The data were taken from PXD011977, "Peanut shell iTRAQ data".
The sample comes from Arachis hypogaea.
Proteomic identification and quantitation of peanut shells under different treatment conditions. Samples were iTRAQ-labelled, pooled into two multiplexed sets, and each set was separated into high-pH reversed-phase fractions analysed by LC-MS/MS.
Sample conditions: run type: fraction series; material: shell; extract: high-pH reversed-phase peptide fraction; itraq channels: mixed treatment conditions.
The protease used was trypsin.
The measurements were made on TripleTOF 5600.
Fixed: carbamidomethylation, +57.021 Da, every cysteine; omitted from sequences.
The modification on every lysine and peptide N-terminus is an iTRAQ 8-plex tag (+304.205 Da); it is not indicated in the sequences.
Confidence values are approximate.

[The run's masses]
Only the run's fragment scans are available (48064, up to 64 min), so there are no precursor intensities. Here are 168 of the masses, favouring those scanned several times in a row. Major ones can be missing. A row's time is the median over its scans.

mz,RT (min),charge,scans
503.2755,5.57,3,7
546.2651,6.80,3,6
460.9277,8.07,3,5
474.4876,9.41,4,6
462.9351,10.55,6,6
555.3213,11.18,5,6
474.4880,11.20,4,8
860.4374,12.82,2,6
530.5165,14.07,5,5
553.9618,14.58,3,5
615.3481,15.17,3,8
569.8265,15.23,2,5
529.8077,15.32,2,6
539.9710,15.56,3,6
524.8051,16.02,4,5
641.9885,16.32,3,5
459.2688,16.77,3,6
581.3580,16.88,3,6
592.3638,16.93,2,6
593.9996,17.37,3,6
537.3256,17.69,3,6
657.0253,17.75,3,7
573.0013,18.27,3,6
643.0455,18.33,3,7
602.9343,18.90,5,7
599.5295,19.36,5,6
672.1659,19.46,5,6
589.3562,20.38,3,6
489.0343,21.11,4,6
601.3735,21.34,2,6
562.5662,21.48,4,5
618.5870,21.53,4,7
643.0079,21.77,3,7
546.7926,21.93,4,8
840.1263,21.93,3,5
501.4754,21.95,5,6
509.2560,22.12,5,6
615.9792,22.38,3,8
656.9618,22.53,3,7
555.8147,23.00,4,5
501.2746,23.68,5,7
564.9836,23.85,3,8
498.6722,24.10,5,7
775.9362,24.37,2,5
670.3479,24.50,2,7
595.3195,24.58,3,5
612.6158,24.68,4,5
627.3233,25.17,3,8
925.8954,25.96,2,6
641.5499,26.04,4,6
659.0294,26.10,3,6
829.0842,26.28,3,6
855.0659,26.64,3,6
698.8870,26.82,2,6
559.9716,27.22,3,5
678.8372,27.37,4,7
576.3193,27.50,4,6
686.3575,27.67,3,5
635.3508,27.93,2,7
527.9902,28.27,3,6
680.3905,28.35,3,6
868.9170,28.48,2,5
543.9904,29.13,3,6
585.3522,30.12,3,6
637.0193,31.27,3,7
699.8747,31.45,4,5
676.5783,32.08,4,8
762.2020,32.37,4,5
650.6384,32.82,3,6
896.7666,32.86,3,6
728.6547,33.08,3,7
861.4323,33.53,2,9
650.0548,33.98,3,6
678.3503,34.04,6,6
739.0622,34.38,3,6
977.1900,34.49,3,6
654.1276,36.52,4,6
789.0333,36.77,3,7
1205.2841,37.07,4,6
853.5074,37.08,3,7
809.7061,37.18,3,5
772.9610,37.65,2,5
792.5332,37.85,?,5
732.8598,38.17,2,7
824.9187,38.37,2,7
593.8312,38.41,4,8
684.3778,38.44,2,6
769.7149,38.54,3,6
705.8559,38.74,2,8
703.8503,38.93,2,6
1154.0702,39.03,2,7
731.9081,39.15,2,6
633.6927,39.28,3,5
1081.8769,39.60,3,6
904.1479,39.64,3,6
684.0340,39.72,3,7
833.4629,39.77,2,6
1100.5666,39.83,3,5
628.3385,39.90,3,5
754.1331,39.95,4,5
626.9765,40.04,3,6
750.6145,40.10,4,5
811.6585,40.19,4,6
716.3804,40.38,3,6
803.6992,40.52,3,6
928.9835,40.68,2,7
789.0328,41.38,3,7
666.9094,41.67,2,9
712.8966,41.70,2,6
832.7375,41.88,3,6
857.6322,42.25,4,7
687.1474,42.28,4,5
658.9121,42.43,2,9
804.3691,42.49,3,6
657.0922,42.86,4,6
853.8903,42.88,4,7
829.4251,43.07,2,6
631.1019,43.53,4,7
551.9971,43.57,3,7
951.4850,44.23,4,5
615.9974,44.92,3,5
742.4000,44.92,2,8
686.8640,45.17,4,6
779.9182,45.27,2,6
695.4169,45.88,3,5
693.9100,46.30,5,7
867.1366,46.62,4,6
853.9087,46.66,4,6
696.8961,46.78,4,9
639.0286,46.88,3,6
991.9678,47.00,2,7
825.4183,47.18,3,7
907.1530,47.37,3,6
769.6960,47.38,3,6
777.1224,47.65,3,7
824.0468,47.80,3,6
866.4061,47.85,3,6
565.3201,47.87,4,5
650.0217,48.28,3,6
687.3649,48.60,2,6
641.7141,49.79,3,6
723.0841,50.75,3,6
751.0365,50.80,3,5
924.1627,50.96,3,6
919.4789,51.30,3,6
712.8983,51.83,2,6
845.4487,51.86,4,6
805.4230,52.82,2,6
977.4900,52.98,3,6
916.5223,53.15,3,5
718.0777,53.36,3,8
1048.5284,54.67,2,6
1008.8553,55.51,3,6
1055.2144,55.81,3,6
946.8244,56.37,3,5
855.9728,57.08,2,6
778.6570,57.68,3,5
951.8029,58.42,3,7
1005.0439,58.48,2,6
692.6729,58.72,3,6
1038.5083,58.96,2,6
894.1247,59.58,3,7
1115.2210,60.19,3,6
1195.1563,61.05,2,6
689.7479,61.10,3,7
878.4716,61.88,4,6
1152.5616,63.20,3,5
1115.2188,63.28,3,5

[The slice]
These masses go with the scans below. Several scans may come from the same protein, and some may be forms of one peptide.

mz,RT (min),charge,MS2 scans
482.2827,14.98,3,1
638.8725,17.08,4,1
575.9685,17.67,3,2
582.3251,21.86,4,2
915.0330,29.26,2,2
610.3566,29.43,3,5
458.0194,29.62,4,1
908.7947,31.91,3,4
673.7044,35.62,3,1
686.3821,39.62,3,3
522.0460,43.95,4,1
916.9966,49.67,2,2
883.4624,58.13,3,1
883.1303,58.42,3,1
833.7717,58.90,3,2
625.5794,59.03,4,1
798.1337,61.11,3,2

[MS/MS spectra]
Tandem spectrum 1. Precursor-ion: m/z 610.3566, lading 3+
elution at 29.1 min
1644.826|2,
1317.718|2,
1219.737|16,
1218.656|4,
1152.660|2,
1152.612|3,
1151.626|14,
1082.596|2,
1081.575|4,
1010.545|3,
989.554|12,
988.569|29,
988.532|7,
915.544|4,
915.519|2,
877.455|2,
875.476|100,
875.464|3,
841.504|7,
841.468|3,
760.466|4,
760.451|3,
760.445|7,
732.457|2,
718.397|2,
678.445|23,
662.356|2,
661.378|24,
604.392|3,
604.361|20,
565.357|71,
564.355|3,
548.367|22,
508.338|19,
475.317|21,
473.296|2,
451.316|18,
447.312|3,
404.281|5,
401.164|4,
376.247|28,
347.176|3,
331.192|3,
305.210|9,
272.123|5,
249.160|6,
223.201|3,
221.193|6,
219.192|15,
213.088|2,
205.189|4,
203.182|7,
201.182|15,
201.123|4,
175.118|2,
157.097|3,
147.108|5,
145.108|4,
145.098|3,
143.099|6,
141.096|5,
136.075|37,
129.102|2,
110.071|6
Proposed sequence: AVEGVDIYLGGK
Confidence: near certain
Source protein: Ferredoxin--nitrite reductase, chloroplastic (Ahy_B10g103087, A0A444X377)
Assignments: 129.10 (int GV-CO), 136.08 (Y immonium), 157.10 (int GV), 272.12 (int GVD), 305.21 (cleaved tag), 376.25 (b1+), 401.16 (int EGVD), 451.32 (y1+), 475.32 (b2+), 508.34 (y2+), 565.36 (y3+), 604.36 (b3+), 661.38 (b4+), 678.45 (y4+), 718.40 (y11-H2O++), 732.46 (a5+), 760.45 (b5+), 841.50 (y5+), 875.48 (b6+), 988.57 (b7+), 1151.63 (b8+)

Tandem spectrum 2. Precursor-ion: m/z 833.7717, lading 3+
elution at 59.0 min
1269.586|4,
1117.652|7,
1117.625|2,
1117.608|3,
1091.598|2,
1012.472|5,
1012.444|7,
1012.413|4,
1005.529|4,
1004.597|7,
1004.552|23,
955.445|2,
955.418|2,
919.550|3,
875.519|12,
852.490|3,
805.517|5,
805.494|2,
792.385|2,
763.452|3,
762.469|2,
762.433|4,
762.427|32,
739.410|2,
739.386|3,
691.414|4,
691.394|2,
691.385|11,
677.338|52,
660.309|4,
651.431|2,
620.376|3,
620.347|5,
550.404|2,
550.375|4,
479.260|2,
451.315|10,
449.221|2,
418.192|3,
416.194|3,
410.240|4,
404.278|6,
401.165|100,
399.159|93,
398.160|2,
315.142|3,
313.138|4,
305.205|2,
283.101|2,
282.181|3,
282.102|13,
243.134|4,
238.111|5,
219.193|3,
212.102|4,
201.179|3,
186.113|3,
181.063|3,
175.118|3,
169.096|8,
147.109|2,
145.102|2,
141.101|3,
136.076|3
Proposed sequence: VTDAAIELLGSLGYDPNYGAR
Confidence: near certain
Source protein: Clp R domain-containing protein (Ahy_B04g073190, A0A444ZPW4)
Assignments: 136.08 (Y immonium), 175.12 (y1+), 404.28 (b1+), 449.22 (y4-NH3+), 620.35 (b3+), 660.31 (y6-NH3+), 677.34 (y6+), 691.39 (b4+), 739.39 (y14-H2O++), 762.43 (b5+), 875.52 (b6+), 955.42 (y8+), 1004.55 (b7+), 1012.44 (y9+), 1117.65 (b8+), 1269.59 (y12+)

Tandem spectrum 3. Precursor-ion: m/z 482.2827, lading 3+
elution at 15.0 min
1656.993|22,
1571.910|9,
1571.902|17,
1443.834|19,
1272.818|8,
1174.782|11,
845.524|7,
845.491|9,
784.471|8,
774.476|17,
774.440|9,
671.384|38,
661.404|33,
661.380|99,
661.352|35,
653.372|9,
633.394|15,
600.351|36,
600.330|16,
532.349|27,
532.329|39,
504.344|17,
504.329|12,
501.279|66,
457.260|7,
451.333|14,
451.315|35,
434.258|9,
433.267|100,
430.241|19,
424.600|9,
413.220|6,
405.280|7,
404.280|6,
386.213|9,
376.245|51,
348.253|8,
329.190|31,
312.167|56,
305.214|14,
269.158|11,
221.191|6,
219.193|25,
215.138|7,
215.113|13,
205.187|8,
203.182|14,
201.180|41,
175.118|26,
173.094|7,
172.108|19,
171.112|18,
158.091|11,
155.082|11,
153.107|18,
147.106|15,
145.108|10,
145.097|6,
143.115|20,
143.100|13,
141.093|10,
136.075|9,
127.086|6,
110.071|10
Proposed sequence: AGVEIAVATPGR
Confidence: near certain
Source protein: RNA helicase (Ahy_A01g004232, A0A445EVK0)
Assignments: 127.09 (int PG-CO), 145.10 (int AT-CO), 155.08 (int PG), 158.09 (y1-NH3+), 171.11 (int AV), 173.09 (int AT), 175.12 (y1+), 215.11 (y2-NH3+), 305.21 (cleaved tag), 312.17 (y3-NH3+), 329.19 (y3+), 348.25 (a1+), 376.25 (b1+), 405.28 (a2+), 413.22 (y4-NH3+), 430.24 (y4+), 433.27 (b2+), 457.26 (y9++), 501.28 (y5+), 504.34 (a3+), 532.35 (b3+), 600.35 (y6+), 653.37 (y7-H2O+), 661.38 (b4+), 671.38 (y7+), 774.48 (b5+), 784.47 (y8+), 845.49 (b6+)

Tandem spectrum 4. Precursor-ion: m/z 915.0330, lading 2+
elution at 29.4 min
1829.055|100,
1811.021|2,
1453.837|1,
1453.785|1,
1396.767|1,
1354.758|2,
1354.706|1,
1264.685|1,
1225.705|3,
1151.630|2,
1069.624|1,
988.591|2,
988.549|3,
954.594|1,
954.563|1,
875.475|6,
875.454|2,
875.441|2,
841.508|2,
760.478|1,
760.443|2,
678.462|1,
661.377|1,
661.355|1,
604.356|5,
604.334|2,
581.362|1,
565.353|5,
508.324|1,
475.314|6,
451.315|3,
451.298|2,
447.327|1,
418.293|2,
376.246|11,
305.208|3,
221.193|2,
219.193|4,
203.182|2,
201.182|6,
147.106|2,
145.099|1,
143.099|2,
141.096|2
Same neutral mass as scan 1, in a different charge state and at about the same time. Shared peaks include scan 1's b4+, b5+, b6+, b7+, b8+, y1+, y3+ and y5+.
Proposed sequence: AVEGVDIYLGGK
Confidence: near certain
Source protein: Ferredoxin--nitrite reductase, chloroplastic (Ahy_B10g103087, A0A444X377)
Assignments: 305.21 (cleaved tag), 376.25 (b1+), 447.33 (a2+), 451.32 (y1+), 475.31 (b2+), 565.35 (y3+), 604.36 (b3+), 661.38 (b4+), 760.44 (b5+), 841.51 (y5+), 875.48 (b6+), 954.59 (y6+), 988.55 (b7+), 1069.62 (y7+), 1151.63 (b8+), 1225.71 (y9+), 1264.69 (b9+), 1354.76 (y10+), 1453.84 (y11+), 1829.06 (precursor+)

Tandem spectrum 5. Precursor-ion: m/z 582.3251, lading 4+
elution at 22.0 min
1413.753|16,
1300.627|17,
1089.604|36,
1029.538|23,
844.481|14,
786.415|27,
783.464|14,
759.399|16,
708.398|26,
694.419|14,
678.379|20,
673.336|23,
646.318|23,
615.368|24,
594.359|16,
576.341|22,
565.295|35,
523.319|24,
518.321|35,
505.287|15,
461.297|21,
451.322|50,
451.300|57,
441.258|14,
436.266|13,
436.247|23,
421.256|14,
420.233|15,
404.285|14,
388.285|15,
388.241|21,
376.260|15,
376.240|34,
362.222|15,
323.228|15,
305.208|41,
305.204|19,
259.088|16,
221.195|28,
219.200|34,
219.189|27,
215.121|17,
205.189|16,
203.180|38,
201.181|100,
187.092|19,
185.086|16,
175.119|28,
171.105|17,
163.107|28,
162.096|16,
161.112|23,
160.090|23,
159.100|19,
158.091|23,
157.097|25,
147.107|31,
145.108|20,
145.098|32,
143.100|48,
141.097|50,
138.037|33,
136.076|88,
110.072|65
Proposed sequence: MEITSKPTALDEINR
Confidence: very likely
Source protein: Clp R domain-containing protein (Ahy_B04g073190, A0A444ZPW4)
Assignments: 158.09 (y1-NH3+), 175.12 (y1+), 441.26 (y13++++), 565.30 (b2+), 646.32 (y5+), 678.38 (b3+), 759.40 (y6+)

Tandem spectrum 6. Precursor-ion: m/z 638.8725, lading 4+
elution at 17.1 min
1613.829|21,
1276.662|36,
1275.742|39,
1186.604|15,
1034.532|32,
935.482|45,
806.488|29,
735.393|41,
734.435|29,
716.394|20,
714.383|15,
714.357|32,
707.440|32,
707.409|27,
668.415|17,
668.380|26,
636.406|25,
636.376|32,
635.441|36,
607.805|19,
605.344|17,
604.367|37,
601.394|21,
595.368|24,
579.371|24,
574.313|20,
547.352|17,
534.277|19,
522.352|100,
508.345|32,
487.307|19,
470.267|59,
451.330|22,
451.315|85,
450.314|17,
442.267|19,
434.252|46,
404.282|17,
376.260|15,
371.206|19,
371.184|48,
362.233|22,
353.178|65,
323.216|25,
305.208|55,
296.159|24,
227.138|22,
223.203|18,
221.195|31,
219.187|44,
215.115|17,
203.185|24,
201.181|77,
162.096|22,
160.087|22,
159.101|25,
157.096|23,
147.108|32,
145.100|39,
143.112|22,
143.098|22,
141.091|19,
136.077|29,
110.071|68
Proposed sequence: EIGMPAKPSQNGVIAK
Confidence: very likely
Source protein: Amine oxidase (Ahy_B05g078475, A0A444Z768)
Assignments: 305.21 (cleaved tag), 434.25 (b1+), 451.32 (y1+), 522.35 (y2+), 604.37 (b3+), 635.44 (y3+), 735.39 (b4+)

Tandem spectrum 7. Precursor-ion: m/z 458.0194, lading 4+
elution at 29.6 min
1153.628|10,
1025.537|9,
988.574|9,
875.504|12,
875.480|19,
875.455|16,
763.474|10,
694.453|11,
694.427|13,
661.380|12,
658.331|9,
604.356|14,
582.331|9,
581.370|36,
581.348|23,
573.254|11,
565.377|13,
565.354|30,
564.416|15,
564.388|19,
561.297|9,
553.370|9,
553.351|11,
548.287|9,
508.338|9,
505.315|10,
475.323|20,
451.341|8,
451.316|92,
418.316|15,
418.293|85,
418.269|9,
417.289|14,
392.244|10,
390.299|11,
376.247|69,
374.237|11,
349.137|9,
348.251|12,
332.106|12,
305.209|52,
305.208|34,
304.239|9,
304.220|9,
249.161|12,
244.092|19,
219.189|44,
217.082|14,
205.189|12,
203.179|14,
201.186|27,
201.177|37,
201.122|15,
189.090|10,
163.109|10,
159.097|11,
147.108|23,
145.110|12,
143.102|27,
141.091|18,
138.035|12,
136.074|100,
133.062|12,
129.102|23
Same neutral mass as scan 1, in a different charge state and at about the same time. Shared peaks include that scan's b2+, b3+, b4+, b6+, b7+, y1+, y2+ and y3+.
Proposed sequence: AVEGVDIYLGGK
Confidence: near certain
Source protein: Ferredoxin--nitrite reductase, chloroplastic (Ahy_B10g103087, A0A444X377)
Assignments: 136.07 (Y immonium), 305.21 (cleaved tag), 348.25 (a1+), 376.25 (b1+), 451.32 (y1+), 475.32 (b2+), 508.34 (y2+), 565.35 (y3+), 604.36 (b3+), 661.38 (b4+), 875.48 (b6+), 988.57 (b7+)

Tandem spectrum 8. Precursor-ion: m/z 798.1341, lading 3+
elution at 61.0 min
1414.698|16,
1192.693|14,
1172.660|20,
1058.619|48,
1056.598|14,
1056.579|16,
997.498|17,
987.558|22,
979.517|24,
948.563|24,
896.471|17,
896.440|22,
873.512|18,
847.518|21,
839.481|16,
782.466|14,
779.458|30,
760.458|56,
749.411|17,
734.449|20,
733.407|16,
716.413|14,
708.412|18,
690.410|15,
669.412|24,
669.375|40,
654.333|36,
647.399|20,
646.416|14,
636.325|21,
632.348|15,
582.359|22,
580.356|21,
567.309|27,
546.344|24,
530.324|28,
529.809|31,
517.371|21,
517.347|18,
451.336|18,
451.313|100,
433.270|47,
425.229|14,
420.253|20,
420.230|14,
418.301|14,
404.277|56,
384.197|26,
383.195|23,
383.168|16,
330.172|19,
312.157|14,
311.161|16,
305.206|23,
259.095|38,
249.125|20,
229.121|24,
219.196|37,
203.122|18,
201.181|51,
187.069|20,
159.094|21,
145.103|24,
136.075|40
Proposed sequence: VIENINALISELAQEK
Confidence: near certain
Source protein: Uncharacterized protein (Ahy_A02g008543, A0A445EEW4)
Assignments: 404.28 (b1+), 451.31 (y1+), 517.37 (b2+), 580.36 (y2+), 646.42 (b3+), 690.41 (y3-H2O+), 708.41 (y3+), 760.46 (b4+), 779.46 (y4+), 987.56 (b6+), 1058.62 (b7+)

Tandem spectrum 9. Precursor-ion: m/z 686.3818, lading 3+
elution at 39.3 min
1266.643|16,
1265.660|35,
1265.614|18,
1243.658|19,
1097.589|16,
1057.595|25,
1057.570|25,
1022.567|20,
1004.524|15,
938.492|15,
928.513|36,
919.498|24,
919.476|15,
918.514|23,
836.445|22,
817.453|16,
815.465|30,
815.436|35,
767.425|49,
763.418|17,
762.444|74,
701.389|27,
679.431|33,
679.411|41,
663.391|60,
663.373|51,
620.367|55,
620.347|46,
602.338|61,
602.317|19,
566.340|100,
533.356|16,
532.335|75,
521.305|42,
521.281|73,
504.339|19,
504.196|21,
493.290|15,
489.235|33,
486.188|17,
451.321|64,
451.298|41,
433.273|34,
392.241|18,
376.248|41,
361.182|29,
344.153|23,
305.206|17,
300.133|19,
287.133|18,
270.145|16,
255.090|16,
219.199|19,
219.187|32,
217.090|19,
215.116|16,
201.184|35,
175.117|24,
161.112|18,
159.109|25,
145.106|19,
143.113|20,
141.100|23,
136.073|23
Proposed sequence: AGVMVSSVDDLIDK
Confidence: near certain
Source protein: a variant or close relative of Electron transfer flavoprotein alpha/beta-subunit N-terminal domain-containing protein (Ahy_B09g098079, A0A444XQN2)
Assignments: 376.25 (b1+), 433.27 (b2+), 451.32 (y1+), 504.34 (a3+), 532.34 (b3+), 566.34 (y2+), 663.37 (b4+), 679.43 (y3+), 762.44 (b5+), 763.42 (y11++), 918.51 (b7-H2O+), 1022.57 (y6+), 1265.61 (b10+)
Probably mixed in: SEVFSTAADGQTSVEINVLQGER [z=4] - 175.12 (y1+), 361.18 (y3+), 521.28 (b2+), 701.39 (y6+), 767.43 (b4+), 815.44 (y7+), 928.51 (y8+), 1243.66 (y11+)

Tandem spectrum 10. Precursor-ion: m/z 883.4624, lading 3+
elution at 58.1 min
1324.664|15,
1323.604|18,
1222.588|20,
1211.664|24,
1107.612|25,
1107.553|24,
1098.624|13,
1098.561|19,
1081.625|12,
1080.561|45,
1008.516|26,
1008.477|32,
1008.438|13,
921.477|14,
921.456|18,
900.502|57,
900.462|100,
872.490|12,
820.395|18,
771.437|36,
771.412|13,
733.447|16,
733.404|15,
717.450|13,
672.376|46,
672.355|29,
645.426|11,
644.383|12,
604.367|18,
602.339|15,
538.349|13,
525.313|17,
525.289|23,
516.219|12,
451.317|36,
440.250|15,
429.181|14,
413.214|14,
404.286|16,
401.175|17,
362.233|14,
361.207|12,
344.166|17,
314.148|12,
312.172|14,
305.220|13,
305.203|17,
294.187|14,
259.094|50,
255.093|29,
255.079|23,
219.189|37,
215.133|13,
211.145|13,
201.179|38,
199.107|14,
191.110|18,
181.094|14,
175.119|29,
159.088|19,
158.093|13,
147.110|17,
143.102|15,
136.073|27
Proposed sequence: GYFVEPTIITDVSTSMQIWR picked at isotope +1
Confidence: near certain
Source protein: aminobutyraldehyde dehydrogenase (Ahy_B05g076147, A0A444Z2N9)
Assignments: 136.07 (Y immonium), 158.09 (y1-NH3+), 175.12 (y1+), 344.17 (y2-NH3+), 362.23 (b1+), 525.29 (b2+), 602.34 (y4+), 644.38 (a3+), 672.38 (b3+), 771.44 (b4+), 900.46 (b5+), 921.46 (y7+), 1008.48 (y8+), 1080.56 (b7-H2O+), 1098.56 (b7+), 1107.55 (y9+), 1211.66 (b8+), 1222.59 (y10+)

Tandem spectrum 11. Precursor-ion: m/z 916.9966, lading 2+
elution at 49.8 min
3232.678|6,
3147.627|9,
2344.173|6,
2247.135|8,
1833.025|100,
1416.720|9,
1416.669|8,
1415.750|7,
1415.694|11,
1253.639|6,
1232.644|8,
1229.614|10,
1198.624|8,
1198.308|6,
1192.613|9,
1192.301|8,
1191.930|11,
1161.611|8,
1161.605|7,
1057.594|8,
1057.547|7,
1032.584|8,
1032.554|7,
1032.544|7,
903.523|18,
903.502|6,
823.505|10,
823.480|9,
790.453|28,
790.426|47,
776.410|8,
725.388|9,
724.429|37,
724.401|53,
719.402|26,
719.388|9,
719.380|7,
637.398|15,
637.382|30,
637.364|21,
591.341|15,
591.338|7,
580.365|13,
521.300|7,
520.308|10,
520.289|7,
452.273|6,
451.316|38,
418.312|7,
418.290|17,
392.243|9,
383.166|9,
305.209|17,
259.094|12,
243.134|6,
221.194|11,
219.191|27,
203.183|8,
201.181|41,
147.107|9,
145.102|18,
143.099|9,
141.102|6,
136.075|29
Proposed sequence: LWGDIYTITYQR
Confidence: likely
Could also be: LCFEARDWK (long shot)
Source protein: HECT-type E3 ubiquitin transferase (Ahy_A03g016420, A0A445E3E8), if the peptide is right
Assignments (first sequence): 136.08 (Y immonium), 305.21 (cleaved tag), 418.29 (b1+), 776.41 (b4+), 1057.55 (y8+), 1229.61 (y10+), 1415.69 (y11+)
Probably mixed in: SQAQALEEALDVDDLEADKRPEDLMLSYVSGEK [z=5] - 719.39 (b4+), 724.40 (y4+), 790.43 (b5+), 903.50 (b6+), 1032.54 (b7+)

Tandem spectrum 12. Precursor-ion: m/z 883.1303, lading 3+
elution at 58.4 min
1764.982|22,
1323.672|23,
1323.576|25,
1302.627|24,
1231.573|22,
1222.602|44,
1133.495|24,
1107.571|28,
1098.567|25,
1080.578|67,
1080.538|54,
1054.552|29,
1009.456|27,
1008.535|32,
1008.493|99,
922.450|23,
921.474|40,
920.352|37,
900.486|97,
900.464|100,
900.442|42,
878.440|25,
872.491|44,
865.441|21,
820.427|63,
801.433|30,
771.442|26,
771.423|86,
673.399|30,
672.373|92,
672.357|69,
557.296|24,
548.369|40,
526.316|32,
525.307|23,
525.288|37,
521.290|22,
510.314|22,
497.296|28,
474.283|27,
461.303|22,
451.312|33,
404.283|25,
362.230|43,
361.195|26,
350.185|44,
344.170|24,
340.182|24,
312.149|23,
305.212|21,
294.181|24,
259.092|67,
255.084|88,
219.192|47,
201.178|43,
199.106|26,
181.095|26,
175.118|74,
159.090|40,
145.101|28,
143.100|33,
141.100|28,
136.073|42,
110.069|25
Proposed sequence: GYFVEPTIITDVSTSMQIWR
Confidence: near certain
Source protein: aminobutyraldehyde dehydrogenase (Ahy_B05g076147, A0A444Z2N9)
Assignments: 136.07 (Y immonium), 159.09 (W immonium), 175.12 (y1+), 305.21 (cleaved tag), 344.17 (y2-NH3+), 361.20 (y2+), 362.23 (b1+), 474.28 (y3+), 497.30 (a2+), 525.29 (b2+), 672.37 (b3+), 771.44 (b4+), 820.43 (y6+), 865.44 (y15-H2O++), 872.49 (a5+), 900.49 (b5+), 921.47 (y7+), 1008.49 (y8+), 1080.58 (b7-H2O+), 1098.57 (b7+), 1107.57 (y9+), 1222.60 (y10+)

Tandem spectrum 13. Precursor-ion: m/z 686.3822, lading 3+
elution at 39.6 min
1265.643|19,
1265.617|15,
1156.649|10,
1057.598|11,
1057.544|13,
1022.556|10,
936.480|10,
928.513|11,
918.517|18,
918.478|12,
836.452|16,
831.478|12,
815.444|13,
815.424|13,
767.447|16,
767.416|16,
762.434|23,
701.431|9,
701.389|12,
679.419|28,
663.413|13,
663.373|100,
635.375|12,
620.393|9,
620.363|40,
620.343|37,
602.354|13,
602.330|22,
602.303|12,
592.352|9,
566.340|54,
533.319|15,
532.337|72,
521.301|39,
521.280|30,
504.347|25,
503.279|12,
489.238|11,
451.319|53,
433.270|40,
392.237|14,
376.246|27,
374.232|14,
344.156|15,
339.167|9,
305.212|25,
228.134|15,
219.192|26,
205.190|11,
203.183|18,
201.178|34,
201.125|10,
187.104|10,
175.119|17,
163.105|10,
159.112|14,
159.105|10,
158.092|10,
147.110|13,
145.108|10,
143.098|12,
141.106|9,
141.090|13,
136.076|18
The same precursor as scan 9 and at about the same time. Recurring here: that scan's b2+, b3+, b4+, b5+, y1+, y2+, y3+ and y6+.
Proposed sequence: AGVMVSSVDDLIDK
Confidence: near certain
Source protein: a variant or close relative of Electron transfer flavoprotein alpha/beta-subunit N-terminal domain-containing protein (Ahy_B09g098079, A0A444XQN2)
Assignments: 305.21 (cleaved tag), 376.25 (b1+), 433.27 (b2+), 451.32 (y1+), 503.28 (y6-NH3++), 504.35 (a3+), 532.34 (b3+), 566.34 (y2+), 635.38 (a4+), 663.37 (b4+), 679.42 (y3+), 762.43 (b5+), 831.48 (b6-H2O+), 918.52 (b7-H2O+), 1022.56 (y6+), 1265.64 (b10+)
Probably mixed in: SEVFSTAADGQTSVEINVLQGER [z=4] - 175.12 (y1+), 489.24 (y4+), 521.28 (b2+), 701.39 (y6+), 767.42 (b4+), 815.42 (y7+), 928.51 (y8+)

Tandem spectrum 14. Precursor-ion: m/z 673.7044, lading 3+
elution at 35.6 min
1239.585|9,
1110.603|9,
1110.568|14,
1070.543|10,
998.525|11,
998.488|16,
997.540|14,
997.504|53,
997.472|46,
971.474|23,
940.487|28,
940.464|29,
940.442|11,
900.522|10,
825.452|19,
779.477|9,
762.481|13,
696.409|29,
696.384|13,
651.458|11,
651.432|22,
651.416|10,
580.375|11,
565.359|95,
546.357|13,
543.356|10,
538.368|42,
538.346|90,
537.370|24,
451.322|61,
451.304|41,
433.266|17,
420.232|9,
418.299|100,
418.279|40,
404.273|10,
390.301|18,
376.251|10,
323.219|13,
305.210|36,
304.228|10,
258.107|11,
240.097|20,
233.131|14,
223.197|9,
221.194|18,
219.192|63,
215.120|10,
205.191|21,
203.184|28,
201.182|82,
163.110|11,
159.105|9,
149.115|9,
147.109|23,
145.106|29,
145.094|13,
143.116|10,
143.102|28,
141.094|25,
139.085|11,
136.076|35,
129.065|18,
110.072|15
Proposed sequence: LFMEN(deam)GIEQLSK picked at isotope +1
Confidence: very likely
Source protein: Ferredoxin--nitrite reductase, chloroplastic (Ahy_B10g103087, A0A444X377)
Assignments: 305.21 (cleaved tag), 390.30 (a1+), 418.30 (b1+), 451.32 (y1+), 537.37 (a2+), 538.35 (y2+), 538.37 (a2+ isotope), 565.36 (b2+), 651.43 (y3+), 696.41 (b3+), 762.48 (y4-NH3+), 779.48 (y4+), 825.45 (b4+), 940.46 (b5+), 997.50 (b6+), 1110.57 (b7+)

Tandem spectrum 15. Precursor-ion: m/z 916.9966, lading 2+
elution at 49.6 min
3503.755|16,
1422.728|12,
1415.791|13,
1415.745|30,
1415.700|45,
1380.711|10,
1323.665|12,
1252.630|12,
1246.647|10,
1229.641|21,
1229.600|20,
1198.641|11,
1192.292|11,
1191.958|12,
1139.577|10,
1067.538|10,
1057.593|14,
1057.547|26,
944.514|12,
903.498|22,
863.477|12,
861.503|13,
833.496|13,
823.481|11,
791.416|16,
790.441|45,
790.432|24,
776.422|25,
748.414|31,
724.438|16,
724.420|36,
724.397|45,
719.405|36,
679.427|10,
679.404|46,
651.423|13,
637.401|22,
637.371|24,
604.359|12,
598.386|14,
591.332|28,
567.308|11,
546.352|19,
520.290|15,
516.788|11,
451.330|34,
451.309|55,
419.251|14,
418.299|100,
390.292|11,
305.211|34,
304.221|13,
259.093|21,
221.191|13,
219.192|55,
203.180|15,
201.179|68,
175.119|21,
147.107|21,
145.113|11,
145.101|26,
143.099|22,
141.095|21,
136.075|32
Proposed sequence: LWGDIYTITYQR
Confidence: very likely
Source protein: HECT-type E3 ubiquitin transferase (Ahy_A03g016420, A0A445E3E8)
Assignments: 136.08 (Y immonium), 175.12 (y1+), 305.21 (cleaved tag), 418.30 (b1+), 520.29 (y8-H2O++), 776.42 (b4+), 1057.55 (y8+), 1229.60 (y10+), 1415.70 (y11+)

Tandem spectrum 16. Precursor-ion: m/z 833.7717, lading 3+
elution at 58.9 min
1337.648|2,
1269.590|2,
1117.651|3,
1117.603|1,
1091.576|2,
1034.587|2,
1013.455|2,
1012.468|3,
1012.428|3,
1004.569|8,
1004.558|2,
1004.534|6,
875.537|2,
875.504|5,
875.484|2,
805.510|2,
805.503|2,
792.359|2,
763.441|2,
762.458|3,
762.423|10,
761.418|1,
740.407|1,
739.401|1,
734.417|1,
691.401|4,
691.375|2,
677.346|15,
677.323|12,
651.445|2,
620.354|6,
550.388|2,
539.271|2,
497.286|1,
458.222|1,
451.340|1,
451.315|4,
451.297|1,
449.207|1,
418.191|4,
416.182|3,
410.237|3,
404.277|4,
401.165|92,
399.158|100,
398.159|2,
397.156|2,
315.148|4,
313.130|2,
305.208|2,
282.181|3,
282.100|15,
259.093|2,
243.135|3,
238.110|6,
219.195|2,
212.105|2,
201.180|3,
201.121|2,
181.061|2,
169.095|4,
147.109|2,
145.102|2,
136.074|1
The same precursor as scan 2 and at about the same time. The peaks in common include that scan's b3+, b4+, b5+, b6+, b7+, b8+, y6+ and y12+.
Proposed sequence: VTDAAIELLGSLGYDPNYGAR
Confidence: very likely
Source protein: Clp R domain-containing protein (Ahy_B04g073190, A0A444ZPW4)
Assignments: 136.07 (Y immonium), 404.28 (b1+), 449.21 (y4-NH3+), 620.35 (b3+), 677.35 (y6+), 691.40 (b4+), 762.42 (b5+), 792.36 (y7+), 875.50 (b6+), 1004.56 (b7+), 1012.47 (y9+), 1117.65 (b8+), 1269.59 (y12+)

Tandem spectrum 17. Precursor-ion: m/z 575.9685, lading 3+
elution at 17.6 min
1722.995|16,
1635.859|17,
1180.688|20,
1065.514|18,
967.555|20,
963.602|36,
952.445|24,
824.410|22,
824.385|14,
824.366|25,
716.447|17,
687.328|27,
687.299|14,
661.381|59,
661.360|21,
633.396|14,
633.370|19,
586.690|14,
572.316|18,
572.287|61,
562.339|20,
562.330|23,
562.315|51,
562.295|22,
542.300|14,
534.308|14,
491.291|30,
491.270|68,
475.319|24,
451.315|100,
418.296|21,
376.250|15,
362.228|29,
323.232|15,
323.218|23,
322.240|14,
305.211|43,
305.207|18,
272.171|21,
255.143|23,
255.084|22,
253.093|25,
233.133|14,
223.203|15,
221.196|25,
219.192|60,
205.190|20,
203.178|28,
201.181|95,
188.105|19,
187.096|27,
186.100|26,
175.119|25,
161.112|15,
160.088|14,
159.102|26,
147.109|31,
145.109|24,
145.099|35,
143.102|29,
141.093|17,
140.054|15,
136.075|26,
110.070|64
Proposed sequence: unknown

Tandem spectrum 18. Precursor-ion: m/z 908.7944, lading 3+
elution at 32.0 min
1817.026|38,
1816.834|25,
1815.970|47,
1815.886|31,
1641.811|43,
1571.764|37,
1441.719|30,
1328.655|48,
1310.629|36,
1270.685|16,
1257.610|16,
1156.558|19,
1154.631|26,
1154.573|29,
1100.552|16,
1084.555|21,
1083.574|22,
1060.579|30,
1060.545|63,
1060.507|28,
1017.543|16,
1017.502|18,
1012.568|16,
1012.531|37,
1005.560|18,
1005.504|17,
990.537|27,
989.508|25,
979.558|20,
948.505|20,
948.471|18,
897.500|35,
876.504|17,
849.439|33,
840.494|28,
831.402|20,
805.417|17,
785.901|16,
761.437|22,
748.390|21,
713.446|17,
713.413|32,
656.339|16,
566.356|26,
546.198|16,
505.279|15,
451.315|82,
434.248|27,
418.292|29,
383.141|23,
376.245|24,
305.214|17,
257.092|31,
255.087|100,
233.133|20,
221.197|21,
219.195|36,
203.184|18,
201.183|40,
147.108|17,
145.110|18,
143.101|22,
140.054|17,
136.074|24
Proposed sequence: ELSELEFMLFGDVSGDAEK
Confidence: long shot
Source protein: TIR domain-containing protein (Ahy_A05g024639, A0A445D6K9), if the peptide is right
Assignments: 434.25 (b1+), 451.32 (y1+), 505.28 (y7++), 805.42 (y5-H2O+), 876.50 (b5+), 1005.56 (b6+), 1310.63 (y10-H2O+), 1328.66 (y10+), 1441.72 (y11+)

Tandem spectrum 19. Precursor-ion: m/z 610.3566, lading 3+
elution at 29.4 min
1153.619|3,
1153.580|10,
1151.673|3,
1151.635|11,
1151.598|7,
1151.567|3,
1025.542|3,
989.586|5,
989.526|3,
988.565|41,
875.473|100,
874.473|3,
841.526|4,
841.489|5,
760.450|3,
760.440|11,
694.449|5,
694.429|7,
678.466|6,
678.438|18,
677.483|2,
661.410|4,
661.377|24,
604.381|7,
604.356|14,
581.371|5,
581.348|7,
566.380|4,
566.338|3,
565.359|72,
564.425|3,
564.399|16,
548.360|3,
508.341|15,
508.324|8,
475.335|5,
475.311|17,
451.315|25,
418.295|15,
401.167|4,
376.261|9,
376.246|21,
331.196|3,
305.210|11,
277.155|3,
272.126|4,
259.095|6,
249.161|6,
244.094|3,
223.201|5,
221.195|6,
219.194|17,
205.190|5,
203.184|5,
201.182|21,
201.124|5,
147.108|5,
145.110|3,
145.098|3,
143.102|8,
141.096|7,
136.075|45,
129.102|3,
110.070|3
Same precursor as scan 1 and at about the same time. Shared peaks include scan 1's b6+, b7+, b8+, y1+, y2+, y3+, y4+ and y5+.
Proposed sequence: AVEGVDIYLGGK
Confidence: near certain
Source protein: Ferredoxin--nitrite reductase, chloroplastic (Ahy_B10g103087, A0A444X377)
Assignments: 136.08 (Y immonium), 249.16 (int IY-CO), 277.16 (int IY), 305.21 (cleaved tag), 376.25 (b1+), 401.17 (int EGVD), 451.32 (y1+), 475.31 (b2+), 508.34 (y2+), 565.36 (y3+), 604.36 (b3+), 661.38 (b4+), 661.41 (y4-NH3+), 678.44 (y4+), 760.45 (b5+), 841.49 (y5+), 875.47 (b6+), 988.57 (b7+), 1151.64 (b8+), 1151.67 (y8-NH3+)

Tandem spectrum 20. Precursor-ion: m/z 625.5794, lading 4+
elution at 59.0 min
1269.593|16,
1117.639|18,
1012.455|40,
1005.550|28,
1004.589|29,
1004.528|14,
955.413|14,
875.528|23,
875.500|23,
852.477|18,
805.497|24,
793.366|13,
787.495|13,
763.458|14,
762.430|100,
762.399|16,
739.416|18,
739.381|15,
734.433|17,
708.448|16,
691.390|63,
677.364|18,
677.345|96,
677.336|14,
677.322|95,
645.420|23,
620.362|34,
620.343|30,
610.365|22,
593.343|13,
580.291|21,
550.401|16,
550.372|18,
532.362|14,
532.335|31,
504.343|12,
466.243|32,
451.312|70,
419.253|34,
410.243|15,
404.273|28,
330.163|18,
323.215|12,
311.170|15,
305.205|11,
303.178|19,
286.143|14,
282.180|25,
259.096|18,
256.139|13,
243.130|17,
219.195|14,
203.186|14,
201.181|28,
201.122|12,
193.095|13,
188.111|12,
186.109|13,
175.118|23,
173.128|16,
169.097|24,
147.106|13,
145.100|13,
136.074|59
Same neutral mass as scan 2, in a different charge state and at about the same time. Shared peaks include that scan's b5+, b6+, b8+, y1+, y6+, y8+, y9+ and y12+.
Proposed sequence: VTDAAIELLGSLGYDPNYGAR
Confidence: near certain
Source protein: Clp R domain-containing protein (Ahy_B04g073190, A0A444ZPW4)
Assignments: 136.07 (Y immonium), 175.12 (y1+), 303.18 (y3+), 404.27 (b1+), 466.24 (y4+), 580.29 (y5+), 620.36 (b3+), 677.34 (y6+), 691.39 (b4+), 734.43 (a5+), 739.38 (y14-H2O++), 762.43 (b5+), 875.50 (b6+), 955.41 (y8+), 1012.46 (y9+), 1117.64 (b8+), 1269.59 (y12+)

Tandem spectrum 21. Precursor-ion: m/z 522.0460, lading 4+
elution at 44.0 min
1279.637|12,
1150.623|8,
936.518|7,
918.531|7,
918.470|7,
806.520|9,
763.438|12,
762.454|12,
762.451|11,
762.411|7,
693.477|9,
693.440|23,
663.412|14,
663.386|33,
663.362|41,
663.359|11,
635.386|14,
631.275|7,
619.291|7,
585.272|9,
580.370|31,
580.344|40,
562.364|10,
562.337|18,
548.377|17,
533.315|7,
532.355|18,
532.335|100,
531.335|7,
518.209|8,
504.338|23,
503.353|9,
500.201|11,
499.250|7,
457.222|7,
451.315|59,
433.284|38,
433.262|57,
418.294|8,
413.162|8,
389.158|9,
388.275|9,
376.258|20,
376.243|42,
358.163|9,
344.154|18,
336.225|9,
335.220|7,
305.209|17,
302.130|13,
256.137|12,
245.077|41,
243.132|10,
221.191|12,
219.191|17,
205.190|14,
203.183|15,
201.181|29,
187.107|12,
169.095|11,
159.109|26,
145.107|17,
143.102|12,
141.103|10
Proposed sequence: AGVMVSSVDELIEK
Confidence: near certain
Source protein: Electron transfer flavoprotein alpha/beta-subunit N-terminal domain-containing protein (Ahy_B09g098079, A0A444XQN2)
Assignments: 302.13 (int SVD), 305.21 (cleaved tag), 376.24 (b1+), 433.26 (b2+), 451.32 (y1+), 504.34 (a3+), 532.34 (b3+), 562.34 (y2-H2O+), 580.37 (y2+), 663.39 (b4+), 693.44 (y3+), 762.45 (b5+), 806.52 (y4+), 918.53 (y5-NH3+), 936.52 (b7+), 1150.62 (b9+), 1279.64 (b10+)

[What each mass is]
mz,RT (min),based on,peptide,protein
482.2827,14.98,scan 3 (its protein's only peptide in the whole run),AGVEIAVATPGR,RNA helicase (A0A445EVK0) (rests on one peptide)
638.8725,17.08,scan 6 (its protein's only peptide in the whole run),EIGMPAKPSQNGVIAK,Amine oxidase (A0A444Z768) (rests on one peptide)
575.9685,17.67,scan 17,unknown,-
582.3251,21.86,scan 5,MEITSKPTALDEINR,Clp R domain-containing protein (A0A444ZPW4)
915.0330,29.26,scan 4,AVEGVDIYLGGK,"Ferredoxin--nitrite reductase, chloroplastic (A0A444X377)"
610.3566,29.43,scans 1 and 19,AVEGVDIYLGGK,"Ferredoxin--nitrite reductase, chloroplastic (A0A444X377)"
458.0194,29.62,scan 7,AVEGVDIYLGGK,"Ferredoxin--nitrite reductase, chloroplastic (A0A444X377)"
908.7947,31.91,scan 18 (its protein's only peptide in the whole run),ELSELEFMLFGDVSGDAEK (only a guess),"TIR domain-containing protein (A0A445D6K9), if the peptide is right (rests on one peptide)"
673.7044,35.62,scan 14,LFMEN(deam)GIEQLSK picked at isotope +1,"Ferredoxin--nitrite reductase, chloroplastic (A0A444X377)"
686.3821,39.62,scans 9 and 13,AGVMVSSVDDLIDK,a variant or close relative of Electron transfer flavoprotein alpha/beta-subunit N-terminal domain-containing protein (A0A444XQN2)
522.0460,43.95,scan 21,AGVMVSSVDELIEK,Electron transfer flavoprotein alpha/beta-subunit N-terminal domain-containing protein (A0A444XQN2)
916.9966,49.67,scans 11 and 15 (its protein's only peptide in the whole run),LWGDIYTITYQR,HECT-type E3 ubiquitin transferase (A0A445E3E8) (rests on one peptide)
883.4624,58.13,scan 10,GYFVEPTIITDVSTSMQIWR picked at isotope +1,aminobutyraldehyde dehydrogenase (A0A444Z2N9)
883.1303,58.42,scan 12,GYFVEPTIITDVSTSMQIWR,aminobutyraldehyde dehydrogenase (A0A444Z2N9)
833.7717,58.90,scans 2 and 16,VTDAAIELLGSLGYDPNYGAR,Clp R domain-containing protein (A0A444ZPW4)
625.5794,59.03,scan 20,VTDAAIELLGSLGYDPNYGAR,Clp R domain-containing protein (A0A444ZPW4)
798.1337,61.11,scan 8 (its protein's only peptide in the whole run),VIENINALISELAQEK,Uncharacterized protein (A0A445EEW4) (rests on one peptide)

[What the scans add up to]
- Scans 1, 4, 7, 14 and 19: 2 peptides of Ferredoxin--nitrite reductase, chloroplastic (Ahy_B10g103087, A0A444X377). These scans cover residues 90-101 and 539-550 of its 594 residues.
- Scans 2, 5, 16 and 20: 2 peptides of Clp R domain-containing protein (Ahy_B04g073190, A0A444ZPW4). These scans cover residues 486-500 and 887-907 of its 980 residues.
- Scans 9, 13 and 21: 2 peptides of Electron transfer flavoprotein alpha/beta-subunit N-terminal domain-containing protein (Ahy_B09g098079, A0A444XQN2) or of its close relatives.